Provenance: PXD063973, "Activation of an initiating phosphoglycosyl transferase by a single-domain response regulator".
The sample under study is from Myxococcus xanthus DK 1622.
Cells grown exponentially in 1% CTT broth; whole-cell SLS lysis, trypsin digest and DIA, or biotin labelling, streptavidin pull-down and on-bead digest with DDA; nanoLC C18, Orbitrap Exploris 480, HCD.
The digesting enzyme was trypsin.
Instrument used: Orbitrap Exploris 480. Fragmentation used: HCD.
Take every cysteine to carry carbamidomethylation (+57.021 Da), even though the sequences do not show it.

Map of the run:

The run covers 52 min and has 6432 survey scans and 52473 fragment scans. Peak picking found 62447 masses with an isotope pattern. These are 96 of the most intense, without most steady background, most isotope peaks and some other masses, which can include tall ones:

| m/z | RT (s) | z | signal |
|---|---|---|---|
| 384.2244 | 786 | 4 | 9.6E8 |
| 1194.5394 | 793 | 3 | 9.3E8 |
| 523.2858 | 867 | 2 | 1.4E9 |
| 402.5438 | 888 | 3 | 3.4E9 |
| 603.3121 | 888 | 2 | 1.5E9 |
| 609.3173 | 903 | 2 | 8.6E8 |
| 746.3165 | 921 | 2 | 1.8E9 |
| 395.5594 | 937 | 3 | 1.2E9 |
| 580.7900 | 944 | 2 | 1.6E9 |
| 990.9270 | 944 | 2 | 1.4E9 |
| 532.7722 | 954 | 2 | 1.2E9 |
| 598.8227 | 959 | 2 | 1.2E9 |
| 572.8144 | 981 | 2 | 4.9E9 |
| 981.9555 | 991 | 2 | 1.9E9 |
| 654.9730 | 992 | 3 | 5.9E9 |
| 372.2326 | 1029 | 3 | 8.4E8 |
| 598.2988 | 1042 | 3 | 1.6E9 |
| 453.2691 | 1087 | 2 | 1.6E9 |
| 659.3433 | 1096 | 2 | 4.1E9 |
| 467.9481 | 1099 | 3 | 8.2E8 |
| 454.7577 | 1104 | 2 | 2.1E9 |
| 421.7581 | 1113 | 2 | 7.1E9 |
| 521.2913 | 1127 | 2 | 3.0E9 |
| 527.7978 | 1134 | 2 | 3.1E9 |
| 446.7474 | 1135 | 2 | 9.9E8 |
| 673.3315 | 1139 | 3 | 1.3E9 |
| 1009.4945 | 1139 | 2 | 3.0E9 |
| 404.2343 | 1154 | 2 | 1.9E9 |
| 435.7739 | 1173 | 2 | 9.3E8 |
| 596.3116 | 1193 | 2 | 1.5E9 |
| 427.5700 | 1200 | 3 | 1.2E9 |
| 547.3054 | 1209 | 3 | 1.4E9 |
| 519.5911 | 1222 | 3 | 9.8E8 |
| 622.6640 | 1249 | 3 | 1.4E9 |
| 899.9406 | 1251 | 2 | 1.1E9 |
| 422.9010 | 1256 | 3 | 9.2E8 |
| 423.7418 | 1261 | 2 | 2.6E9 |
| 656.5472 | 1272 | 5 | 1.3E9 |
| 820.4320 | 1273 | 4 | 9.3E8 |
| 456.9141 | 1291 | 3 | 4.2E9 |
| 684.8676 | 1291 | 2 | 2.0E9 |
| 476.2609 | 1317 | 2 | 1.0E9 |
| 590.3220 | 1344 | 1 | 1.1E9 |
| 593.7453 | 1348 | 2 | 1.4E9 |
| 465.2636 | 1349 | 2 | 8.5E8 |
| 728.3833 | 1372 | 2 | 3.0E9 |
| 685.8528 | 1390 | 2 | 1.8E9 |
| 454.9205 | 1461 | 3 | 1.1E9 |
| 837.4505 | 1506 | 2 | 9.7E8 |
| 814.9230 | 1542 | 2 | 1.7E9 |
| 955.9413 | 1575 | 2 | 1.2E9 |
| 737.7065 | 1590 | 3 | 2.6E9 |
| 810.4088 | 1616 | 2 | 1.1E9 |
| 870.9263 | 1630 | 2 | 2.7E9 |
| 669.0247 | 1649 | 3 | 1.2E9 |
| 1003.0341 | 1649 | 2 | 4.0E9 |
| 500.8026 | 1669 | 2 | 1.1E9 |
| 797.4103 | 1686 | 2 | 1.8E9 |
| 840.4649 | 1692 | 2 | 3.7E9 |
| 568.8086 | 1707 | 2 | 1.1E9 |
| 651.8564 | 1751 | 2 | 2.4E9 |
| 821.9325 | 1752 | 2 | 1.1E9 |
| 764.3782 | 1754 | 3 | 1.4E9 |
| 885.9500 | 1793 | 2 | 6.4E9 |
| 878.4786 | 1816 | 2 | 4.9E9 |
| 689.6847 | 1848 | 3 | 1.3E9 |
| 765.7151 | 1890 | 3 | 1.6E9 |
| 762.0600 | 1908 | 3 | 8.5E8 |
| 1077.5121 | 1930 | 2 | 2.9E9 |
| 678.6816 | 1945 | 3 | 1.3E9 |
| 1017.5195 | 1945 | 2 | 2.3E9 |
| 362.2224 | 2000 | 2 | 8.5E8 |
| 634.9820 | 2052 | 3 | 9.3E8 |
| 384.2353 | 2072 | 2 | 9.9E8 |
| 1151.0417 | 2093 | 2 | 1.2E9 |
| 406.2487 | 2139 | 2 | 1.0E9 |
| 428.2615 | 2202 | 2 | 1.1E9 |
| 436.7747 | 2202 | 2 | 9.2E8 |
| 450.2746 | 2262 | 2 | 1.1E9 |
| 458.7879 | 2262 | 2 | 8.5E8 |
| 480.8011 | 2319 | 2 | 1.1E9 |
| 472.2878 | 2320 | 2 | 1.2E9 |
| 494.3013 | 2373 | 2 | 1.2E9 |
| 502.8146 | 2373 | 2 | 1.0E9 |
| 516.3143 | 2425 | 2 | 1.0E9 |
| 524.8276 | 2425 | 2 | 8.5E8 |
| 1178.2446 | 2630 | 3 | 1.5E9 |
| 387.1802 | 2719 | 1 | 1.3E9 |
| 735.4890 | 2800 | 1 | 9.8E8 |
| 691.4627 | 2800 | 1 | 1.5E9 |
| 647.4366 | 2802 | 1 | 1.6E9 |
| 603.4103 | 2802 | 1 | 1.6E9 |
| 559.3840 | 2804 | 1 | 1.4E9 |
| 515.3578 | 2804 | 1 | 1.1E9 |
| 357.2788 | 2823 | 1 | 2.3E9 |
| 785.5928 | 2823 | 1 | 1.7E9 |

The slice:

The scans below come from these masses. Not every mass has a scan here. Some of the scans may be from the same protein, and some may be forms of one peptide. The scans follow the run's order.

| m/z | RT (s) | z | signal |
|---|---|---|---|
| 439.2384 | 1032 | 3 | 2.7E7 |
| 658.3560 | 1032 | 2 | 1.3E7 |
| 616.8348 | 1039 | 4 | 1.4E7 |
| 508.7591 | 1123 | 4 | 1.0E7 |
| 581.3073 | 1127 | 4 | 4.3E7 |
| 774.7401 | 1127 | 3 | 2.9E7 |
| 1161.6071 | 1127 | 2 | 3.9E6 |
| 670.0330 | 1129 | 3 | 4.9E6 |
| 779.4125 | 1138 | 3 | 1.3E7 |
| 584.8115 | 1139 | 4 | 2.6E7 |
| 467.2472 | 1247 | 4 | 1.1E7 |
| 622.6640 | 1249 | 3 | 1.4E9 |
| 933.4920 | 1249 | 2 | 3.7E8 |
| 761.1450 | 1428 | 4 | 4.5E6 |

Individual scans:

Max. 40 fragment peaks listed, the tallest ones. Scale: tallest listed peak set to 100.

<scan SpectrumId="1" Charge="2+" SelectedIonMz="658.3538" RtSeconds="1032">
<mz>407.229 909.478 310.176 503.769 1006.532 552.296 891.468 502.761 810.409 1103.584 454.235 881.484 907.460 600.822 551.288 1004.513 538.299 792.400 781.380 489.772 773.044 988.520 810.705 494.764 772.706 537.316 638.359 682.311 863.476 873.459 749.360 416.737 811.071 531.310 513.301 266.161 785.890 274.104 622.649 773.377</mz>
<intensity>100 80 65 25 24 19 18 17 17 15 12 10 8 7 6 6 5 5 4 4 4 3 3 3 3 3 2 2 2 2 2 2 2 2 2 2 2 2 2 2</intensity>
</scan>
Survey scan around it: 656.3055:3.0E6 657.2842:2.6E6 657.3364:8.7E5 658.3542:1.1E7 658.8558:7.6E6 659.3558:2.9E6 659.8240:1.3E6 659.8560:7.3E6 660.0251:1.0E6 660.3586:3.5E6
Peak annotations:
  266.161 b2
  274.104 TGD internal
  310.176 y3
  407.229 y4
  494.764 b10-H2O²⁺
  503.769 b10²⁺
  537.316 b5
  552.296 b11²⁺
  600.822 b12²⁺
  638.359 b6
  792.400 b8-H2O
  810.409 b8
  881.484 a9
  891.468 b9-H2O
  909.478 b9
  988.520 b10-H2O
  1006.532 b10
  1103.584 b11
Call: KHASLTGDVPPPP
Probability correct: 0.99
From: Uncharacterized protein (MXAN_2454, Q1D9J9)

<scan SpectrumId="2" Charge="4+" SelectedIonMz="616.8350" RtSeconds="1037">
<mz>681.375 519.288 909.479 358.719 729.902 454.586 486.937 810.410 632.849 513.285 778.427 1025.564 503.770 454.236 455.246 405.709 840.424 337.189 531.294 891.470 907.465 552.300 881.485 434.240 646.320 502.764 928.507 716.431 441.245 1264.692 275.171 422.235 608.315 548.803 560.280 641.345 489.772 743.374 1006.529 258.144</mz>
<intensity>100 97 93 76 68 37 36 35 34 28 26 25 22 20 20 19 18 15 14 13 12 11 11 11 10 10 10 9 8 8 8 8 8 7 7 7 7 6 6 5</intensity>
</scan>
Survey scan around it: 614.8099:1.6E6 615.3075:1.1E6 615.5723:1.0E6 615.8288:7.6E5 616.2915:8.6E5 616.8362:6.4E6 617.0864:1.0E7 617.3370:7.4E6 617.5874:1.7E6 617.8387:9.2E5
Peak annotations:
  258.144 y2-NH3
  275.171 y2
  337.189 PPAA internal
  358.719 y6²⁺
  405.709 b8²⁺
  422.235 y12³⁺
  434.240 PPPAA internal
  454.586 y13³⁺
  455.246 b9²⁺
  486.937 y14³⁺
  503.770 b10²⁺
  513.285 y9²⁺
  519.288 y15³⁺
  531.294 PPPPAA internal
  548.803 y10²⁺
  552.300 b11²⁺
  632.849 y12²⁺
  681.375 y13²⁺
  716.431 y6
  729.902 y14²⁺
  778.427 y15²⁺
  810.410 b8
  881.485 a9
  891.470 b9-H2O
  909.479 b9
  928.507 y8
  1006.529 b10
  1025.564 y9
  1264.692 y12
Call: KHASLTGDVPPPPAAPPDVK[Methyl]AEQK
Probability correct: 0.30
Other possibilities: KHASLTGDVPPPPAAPPDVKAE[Methyl]QK, probability 0.10; something else, probability 0.60
Too few site-determining ions to place the modification firmly.
From: Uncharacterized protein (MXAN_2454, Q1D9J9), if the peptide is right

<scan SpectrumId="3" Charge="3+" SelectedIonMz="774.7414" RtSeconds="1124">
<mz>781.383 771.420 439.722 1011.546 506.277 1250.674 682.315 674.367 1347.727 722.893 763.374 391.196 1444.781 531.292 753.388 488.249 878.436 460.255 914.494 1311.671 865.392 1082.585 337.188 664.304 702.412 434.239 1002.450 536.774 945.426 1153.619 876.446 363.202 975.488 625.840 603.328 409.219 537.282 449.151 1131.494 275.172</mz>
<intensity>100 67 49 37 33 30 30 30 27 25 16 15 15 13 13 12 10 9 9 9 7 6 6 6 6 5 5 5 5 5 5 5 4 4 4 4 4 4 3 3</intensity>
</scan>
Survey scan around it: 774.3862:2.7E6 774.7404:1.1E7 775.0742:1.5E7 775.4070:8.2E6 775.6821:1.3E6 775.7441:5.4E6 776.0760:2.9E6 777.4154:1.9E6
Peak annotations:
  275.172 y2
  337.188 PPAA internal
  363.202 PPPA internal
  391.196 b8²⁺
  409.219 b4
  434.239 PPPAA internal
  439.722 b9²⁺
  460.255 PPPPA internal
  488.249 b10²⁺
  506.277 y9²⁺
  531.292 PPPPAA internal
  536.774 b11²⁺
  625.840 y12²⁺
  664.304 b7-H2O
  674.367 y13²⁺
  682.315 b7
  702.412 y6
  722.893 y14²⁺
  753.388 b16²⁺
  763.374 b8-H2O
  771.420 y15²⁺
  781.383 b8
  878.436 b9
  914.494 y8
  975.488 b10
  1011.546 y9
  1082.585 y10
  1153.619 y11
  1250.674 y12
  1311.671 b14
  1347.727 y13
  1444.781 y14
Call: HASLTGDVPPPPAAPPDVKAEQK
Probability correct: 0.99
From: Uncharacterized protein (MXAN_2454, Q1D9J9)

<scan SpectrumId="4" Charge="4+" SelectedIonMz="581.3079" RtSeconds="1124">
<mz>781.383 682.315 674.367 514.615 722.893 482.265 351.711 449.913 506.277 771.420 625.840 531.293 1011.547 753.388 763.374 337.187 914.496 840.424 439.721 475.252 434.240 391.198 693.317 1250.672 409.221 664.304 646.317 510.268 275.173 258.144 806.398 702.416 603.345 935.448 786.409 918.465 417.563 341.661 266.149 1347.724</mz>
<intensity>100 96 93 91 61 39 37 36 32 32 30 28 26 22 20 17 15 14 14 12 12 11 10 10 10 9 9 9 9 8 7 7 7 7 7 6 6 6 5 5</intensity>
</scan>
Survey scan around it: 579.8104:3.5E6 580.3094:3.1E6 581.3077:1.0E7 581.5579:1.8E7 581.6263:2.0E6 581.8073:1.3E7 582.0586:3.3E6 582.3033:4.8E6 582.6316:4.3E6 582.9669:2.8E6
The same neutral mass as scan 3, in a different charge state and at about the same time. Shared peaks include that scan's y9, y9²⁺, y12, y12²⁺, y13, y13²⁺, y14²⁺ and y15²⁺.
Peak annotations:
  258.144 y2-NH3
  266.149 PPA internal
  275.173 y2
  337.187 PPAA internal
  341.661 b7²⁺
  351.711 y6²⁺
  391.198 b8²⁺
  409.221 b4
  417.563 y12³⁺
  434.240 PPPAA internal
  439.721 b9²⁺
  449.913 y13³⁺
  475.252 y4
  482.265 y14³⁺
  506.277 y9²⁺
  510.268 b5
  514.615 y15³⁺
  531.293 PPPPAA internal
  603.345 y5
  625.840 y12²⁺
  664.304 b7-H2O
  674.367 y13²⁺
  682.315 b7
  702.416 y6
  722.893 y14²⁺
  753.388 b16²⁺
  763.374 b8-H2O
  771.420 y15²⁺
  781.383 b8
  914.496 y8
  1011.547 y9
  1250.672 y12
  1347.724 y13
Call: HASLTGDVPPPPAAPPDVKAEQK
Probability correct: 0.99
From: Uncharacterized protein (MXAN_2454, Q1D9J9)

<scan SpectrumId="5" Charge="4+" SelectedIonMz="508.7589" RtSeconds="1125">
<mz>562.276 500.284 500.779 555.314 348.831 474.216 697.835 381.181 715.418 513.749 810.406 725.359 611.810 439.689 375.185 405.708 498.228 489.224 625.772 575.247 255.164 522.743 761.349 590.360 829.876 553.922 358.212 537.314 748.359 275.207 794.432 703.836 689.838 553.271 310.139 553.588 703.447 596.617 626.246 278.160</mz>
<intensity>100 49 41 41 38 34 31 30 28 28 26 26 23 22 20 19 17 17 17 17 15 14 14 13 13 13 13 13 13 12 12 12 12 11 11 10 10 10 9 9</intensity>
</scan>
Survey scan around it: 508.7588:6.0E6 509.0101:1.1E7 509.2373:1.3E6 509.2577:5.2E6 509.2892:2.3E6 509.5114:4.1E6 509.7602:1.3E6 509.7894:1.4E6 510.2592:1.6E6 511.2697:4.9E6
Peak annotations: none
Call: not identified

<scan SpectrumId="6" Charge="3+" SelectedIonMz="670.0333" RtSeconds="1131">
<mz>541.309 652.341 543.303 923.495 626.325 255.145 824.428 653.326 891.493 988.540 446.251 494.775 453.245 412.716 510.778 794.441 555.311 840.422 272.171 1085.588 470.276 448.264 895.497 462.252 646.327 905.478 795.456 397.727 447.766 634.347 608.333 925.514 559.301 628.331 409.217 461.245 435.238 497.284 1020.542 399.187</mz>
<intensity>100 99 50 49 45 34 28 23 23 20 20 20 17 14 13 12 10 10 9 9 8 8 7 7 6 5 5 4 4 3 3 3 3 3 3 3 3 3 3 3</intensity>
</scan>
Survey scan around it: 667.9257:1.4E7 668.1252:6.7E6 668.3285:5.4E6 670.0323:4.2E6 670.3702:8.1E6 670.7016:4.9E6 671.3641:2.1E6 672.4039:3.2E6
Peak annotations:
  397.727 y8²⁺
  409.217 HASL internal
  412.716 b8²⁺
  446.251 y9²⁺
  453.245 b9-H2O²⁺
  462.252 b9²⁺
  494.775 y10²⁺
  510.778 b10²⁺
  543.303 y11²⁺
  555.311 y5
  559.301 b11²⁺
  608.333 y6-H2O
  794.441 y8
  824.428 b8
  891.493 y9
  895.497 a9
  905.478 b9-H2O
  923.495 b9
  988.540 y10
  1020.542 b10
  1085.588 y11
Call: K[Methyl]HASLTGDVPPPPAAPPDVK
Probability correct: 0.25
Other possibilities: KHASLTGD[Methyl]VPPPPAAPPDVK, probability 0.15; something else, probability 0.60
Too few site-determining ions to place the modification firmly.
From: Uncharacterized protein (MXAN_2454, Q1D9J9), if the peptide is right

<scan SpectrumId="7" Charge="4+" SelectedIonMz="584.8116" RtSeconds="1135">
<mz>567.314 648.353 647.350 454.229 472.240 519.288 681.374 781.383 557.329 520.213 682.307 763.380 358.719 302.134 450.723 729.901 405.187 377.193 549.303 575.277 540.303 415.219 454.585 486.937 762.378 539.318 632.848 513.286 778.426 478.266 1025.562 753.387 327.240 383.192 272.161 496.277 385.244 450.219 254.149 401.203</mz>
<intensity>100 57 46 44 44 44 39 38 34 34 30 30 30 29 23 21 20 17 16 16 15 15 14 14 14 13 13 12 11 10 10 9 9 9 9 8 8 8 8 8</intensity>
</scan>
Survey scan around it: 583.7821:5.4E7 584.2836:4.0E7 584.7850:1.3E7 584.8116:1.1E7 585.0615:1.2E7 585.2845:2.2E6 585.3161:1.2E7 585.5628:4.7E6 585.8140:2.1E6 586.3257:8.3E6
Peak annotations:
  272.161 y2-NH3
  358.719 y6²⁺
  401.203 y3-NH3
  454.585 y13³⁺
  472.240 y4-NH3
  486.937 y14³⁺
  513.286 y9²⁺
  519.288 y15³⁺
  632.848 y12²⁺
  681.374 y13²⁺
  729.901 y14²⁺
  753.387 b16²⁺
  763.380 b8-H2O
  778.426 y15²⁺
  781.383 b8
  1025.562 y9
Call: HASLTGDVPPPPAAPPDVKAEQK[Methyl]
Probability correct: 0.20
Other possibilities: HASLTGDVPPPPAAPPDVK[Methyl]AEQK, probability 0.10; HASLTGDVPPPPAAPPDVKAE[Methyl]QK, probability 0.05; something else, probability 0.65
Too few site-determining ions to place the modification firmly.
From: Uncharacterized protein (MXAN_2454, Q1D9J9), if the peptide is right

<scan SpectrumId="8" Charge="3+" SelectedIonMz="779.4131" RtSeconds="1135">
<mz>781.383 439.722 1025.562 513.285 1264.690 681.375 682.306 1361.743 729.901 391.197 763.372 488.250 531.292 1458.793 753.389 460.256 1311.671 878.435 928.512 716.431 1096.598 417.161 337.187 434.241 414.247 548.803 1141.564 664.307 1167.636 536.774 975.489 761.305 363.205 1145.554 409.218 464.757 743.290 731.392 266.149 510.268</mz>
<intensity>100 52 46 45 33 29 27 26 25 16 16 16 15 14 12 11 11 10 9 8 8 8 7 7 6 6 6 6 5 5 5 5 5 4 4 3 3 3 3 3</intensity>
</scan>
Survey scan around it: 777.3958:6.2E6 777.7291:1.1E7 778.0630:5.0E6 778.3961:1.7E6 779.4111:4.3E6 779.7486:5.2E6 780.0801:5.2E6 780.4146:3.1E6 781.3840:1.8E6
Relative to scan 4, the neutral mass is about 14.01 Da heavier. Recurring here: that scan's b4, b5, b8, b8²⁺, b9²⁺ and b16²⁺. Moved by the same mass, divided by the ion's charge: scan 4's y6 to 716.431, y8 to 928.512, y9 to 1025.562, y9²⁺ to 513.285, y12 to 1264.690.
Peak annotations:
  266.149 PPA internal
  337.187 PPAA internal
  363.205 PPPA internal
  391.197 b8²⁺
  409.218 b4
  434.241 PPPAA internal
  439.722 b9²⁺
  460.256 PPPPA internal
  464.757 y8²⁺
  488.250 b10²⁺
  510.268 b5
  513.285 y9²⁺
  531.292 PPPPAA internal
  536.774 b11²⁺
  548.803 y10²⁺
  664.307 b7-H2O
  681.375 y13²⁺
  716.431 y6
  729.901 y14²⁺
  753.389 b16²⁺
  763.372 b8-H2O
  781.383 b8
  878.435 b9
  928.512 y8
  975.489 b10
  1025.562 y9
  1096.598 y10
  1167.636 y11
  1264.690 y12
  1311.671 b14
  1361.743 y13
  1458.793 y14
Call: HASLTGDVPPPPAAPPDVK[Methyl]AEQK
Probability correct: 0.60
Other possibilities: HASLTGDVPPPPAAPPDVKAE[Methyl]QK, probability 0.20; HASLTGDVPPPPAAPPDVKAEQK[Methyl], probability 0.05; something else, probability 0.15
Too few site-determining ions to place the modification firmly.
From: Uncharacterized protein (MXAN_2454, Q1D9J9)

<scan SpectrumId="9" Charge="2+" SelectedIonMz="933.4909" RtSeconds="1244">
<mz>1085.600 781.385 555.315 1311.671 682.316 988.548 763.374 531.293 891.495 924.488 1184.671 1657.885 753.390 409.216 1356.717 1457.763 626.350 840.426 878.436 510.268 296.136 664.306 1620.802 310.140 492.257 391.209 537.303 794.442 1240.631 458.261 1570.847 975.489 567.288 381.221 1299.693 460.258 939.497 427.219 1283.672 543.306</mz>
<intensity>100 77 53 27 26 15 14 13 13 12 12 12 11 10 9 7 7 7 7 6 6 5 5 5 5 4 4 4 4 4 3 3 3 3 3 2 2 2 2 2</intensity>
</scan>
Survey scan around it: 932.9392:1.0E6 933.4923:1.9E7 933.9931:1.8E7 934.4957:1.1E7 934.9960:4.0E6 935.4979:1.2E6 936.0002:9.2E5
Relative to scan 3, the neutral mass is about 456.24 Da lighter. Shared peaks include scan 3's b4, b7, b8, b9, b10, b14 and b16²⁺. Moved by the same mass: that scan's y8 to 458.261 (y4 here), y9 to 555.315 (y5 here), y10 to 626.350 (y6 here), y12 to 794.442 (y8 here), y13 to 891.495 (y9 here).
Peak annotations:
  296.136 b3
  310.140 PPD internal
  391.209 b4-H2O
  409.216 b4
  458.261 y4
  460.258 PPPPA internal
  492.257 b5-H2O
  510.268 b5
  531.293 PPPPAA internal
  537.303 y5-H2O
  543.306 y11²⁺
  555.315 y5
  567.288 b6
  626.350 y6
  664.306 b7-H2O
  682.316 b7
  753.390 b16²⁺
  763.374 b8-H2O
  781.385 b8
  794.442 y8
  878.436 b9
  891.495 y9
  924.488 precursor-H2O²⁺
  975.489 b10
  988.548 y10
  1085.600 y11
  1184.671 y12
  1240.631 b13
  1283.672 a14
  1299.693 y13
  1311.671 b14
  1356.717 y14
  1457.763 y15
  1570.847 y16
  1620.802 b17
  1657.885 y17
Call: HASLTGDVPPPPAAPPDVK
Probability correct: 0.99
From: Uncharacterized protein (MXAN_2454, Q1D9J9)

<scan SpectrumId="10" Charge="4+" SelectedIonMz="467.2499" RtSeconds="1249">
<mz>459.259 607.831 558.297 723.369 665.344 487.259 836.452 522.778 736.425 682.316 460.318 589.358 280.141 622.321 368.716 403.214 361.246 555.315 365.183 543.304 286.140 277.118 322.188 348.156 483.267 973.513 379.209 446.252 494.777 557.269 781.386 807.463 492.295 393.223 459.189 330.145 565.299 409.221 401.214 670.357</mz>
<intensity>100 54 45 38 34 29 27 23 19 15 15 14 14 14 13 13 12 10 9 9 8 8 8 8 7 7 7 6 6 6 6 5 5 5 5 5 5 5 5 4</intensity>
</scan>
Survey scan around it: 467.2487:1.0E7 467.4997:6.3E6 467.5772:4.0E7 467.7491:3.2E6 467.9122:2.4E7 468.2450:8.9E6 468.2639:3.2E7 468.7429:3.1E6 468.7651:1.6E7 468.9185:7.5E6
Same neutral mass as scan 9, in a different charge state and at about the same time. Recurring here: scan 9's b4, b7, b8, y5 and y11²⁺.
Peak annotations:
  409.221 b4
  446.252 y9²⁺
  494.777 y10²⁺
  543.304 y11²⁺
  555.315 y5
  670.357 y14-NH3²⁺
  682.316 b7
  781.386 b8
Call: HASLTGDVPPPPAAPPDVK
Probability correct: 0.90
From: Uncharacterized protein (MXAN_2454, Q1D9J9)

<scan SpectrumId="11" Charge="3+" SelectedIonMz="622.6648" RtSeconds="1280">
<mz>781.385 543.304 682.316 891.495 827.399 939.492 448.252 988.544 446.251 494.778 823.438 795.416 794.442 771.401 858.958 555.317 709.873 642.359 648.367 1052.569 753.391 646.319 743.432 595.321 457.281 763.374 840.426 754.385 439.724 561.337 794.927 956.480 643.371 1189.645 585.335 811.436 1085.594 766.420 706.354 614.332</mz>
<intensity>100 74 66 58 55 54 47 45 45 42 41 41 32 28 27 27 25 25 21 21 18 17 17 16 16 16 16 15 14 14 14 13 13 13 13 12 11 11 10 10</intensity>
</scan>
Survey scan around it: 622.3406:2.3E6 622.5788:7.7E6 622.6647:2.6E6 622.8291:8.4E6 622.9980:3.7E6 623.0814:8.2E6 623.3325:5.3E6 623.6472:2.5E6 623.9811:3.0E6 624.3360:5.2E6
The same neutral mass as scan 10, at another charge. Recurring here: scan 10's b7, b8, y5, y9²⁺, y10²⁺ and y11²⁺.
Peak annotations:
  439.724 b9²⁺
  446.251 y9²⁺
  494.778 y10²⁺
  543.304 y11²⁺
  555.317 y5
  682.316 b7
  753.391 b16²⁺
  763.374 b8-H2O
  781.385 b8
  794.442 y8
  891.495 y9
  988.544 y10
  1085.594 y11
Call: HASLTGDVPPPPAAPPDVK
Probability correct: 0.90
From: Uncharacterized protein (MXAN_2454, Q1D9J9)
Further peaks fit a co-eluting peptide: KASVAQGEAGGITQHIGAYSITTAR/4 at m/z 622.58, with y4 448.252, b5 457.281, y5 561.337, b6 585.335, b7 642.359, y6 648.367, b8 771.401, y7 811.436, y9 939.492, b11 956.480, y10 1052.569

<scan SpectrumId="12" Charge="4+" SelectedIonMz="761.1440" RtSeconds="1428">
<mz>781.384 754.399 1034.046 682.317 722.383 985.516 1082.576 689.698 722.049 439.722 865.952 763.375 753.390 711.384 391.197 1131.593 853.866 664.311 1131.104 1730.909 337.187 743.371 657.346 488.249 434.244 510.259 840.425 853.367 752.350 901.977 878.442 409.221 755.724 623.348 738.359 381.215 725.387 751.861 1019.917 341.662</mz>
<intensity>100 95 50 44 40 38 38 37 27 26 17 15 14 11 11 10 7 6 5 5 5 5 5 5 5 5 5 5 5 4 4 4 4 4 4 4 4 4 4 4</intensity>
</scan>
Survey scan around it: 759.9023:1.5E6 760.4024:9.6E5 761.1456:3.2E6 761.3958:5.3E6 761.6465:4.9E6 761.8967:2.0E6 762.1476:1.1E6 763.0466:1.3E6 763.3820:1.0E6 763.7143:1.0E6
Relative to scan 4, the neutral mass is about 719.34 Da heavier. Recurring here: scan 4's b4, b7, b7²⁺, b8, b8²⁺, b9²⁺ and b16²⁺. Shifted by that mass, divided by the ion's charge: scan 4's y6²⁺ to 711.384 (y12²⁺ here), y9 to 1730.909 (y15 here), y9²⁺ to 865.952 (y15²⁺ here), y12²⁺ to 985.516 (y18²⁺ here), y12³⁺ to 657.346 (y18³⁺ here).
Peak annotations:
  337.187 PPAA internal
  341.662 b7²⁺
  381.215 y3
  391.197 b8²⁺
  409.221 b4
  434.244 PPPAA internal
  439.722 b9²⁺
  488.249 b10²⁺
  623.348 y5
  657.346 y18³⁺
  664.311 b7-H2O
  682.317 b7
  689.698 y19³⁺
  711.384 y12²⁺
  722.049 y20³⁺
  722.383 y20³⁺ isotope
  753.390 b16²⁺
  754.399 y21³⁺
  763.375 b8-H2O
  781.384 b8
  865.952 y15²⁺
  878.442 b9
  985.516 y18²⁺
  1034.046 y19²⁺
  1082.576 y20²⁺
  1131.104 y21²⁺
  1730.909 y15
Call: HASLTGDVPPPPAAPPDVKAEQKDLESFK
Probability correct: 0.90
From: Uncharacterized protein (MXAN_2454, Q1D9J9)

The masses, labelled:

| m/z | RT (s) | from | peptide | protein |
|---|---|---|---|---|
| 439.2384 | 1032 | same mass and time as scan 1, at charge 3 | KHASLTGDVPPPP | Uncharacterized protein (Q1D9J9) |
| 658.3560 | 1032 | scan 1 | KHASLTGDVPPPP | Uncharacterized protein (Q1D9J9) |
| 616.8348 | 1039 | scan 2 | KHASLTGDVPPPPAAPPDVK[Methyl]AEQK (only a guess) | Uncharacterized protein (Q1D9J9), if the peptide is right |
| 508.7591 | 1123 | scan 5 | not assigned | - |
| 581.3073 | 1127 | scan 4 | HASLTGDVPPPPAAPPDVKAEQK | Uncharacterized protein (Q1D9J9) |
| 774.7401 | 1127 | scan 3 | HASLTGDVPPPPAAPPDVKAEQK | Uncharacterized protein (Q1D9J9) |
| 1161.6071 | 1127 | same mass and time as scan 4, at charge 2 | HASLTGDVPPPPAAPPDVKAEQK | Uncharacterized protein (Q1D9J9) |
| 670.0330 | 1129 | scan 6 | K[Methyl]HASLTGDVPPPPAAPPDVK (only a guess) | Uncharacterized protein (Q1D9J9), if the peptide is right |
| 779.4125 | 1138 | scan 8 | HASLTGDVPPPPAAPPDVK[Methyl]AEQK (site uncertain) | Uncharacterized protein (Q1D9J9) |
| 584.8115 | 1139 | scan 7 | HASLTGDVPPPPAAPPDVKAEQK[Methyl] (only a guess) | Uncharacterized protein (Q1D9J9), if the peptide is right |
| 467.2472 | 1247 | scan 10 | HASLTGDVPPPPAAPPDVK | Uncharacterized protein (Q1D9J9) |
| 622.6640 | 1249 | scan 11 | HASLTGDVPPPPAAPPDVK | Uncharacterized protein (Q1D9J9) |
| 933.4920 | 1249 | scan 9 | HASLTGDVPPPPAAPPDVK | Uncharacterized protein (Q1D9J9) |
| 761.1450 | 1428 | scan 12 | HASLTGDVPPPPAAPPDVKAEQKDLESFK | Uncharacterized protein (Q1D9J9) |

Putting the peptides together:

- Scans 1, 3, 4, 8, 9, 10, 11 and 12: 4 peptides of Uncharacterized protein (MXAN_2454, Q1D9J9). These scans cover residues 151-180 of its 193 residues. Scans 2, 6 and 7 may belong here too.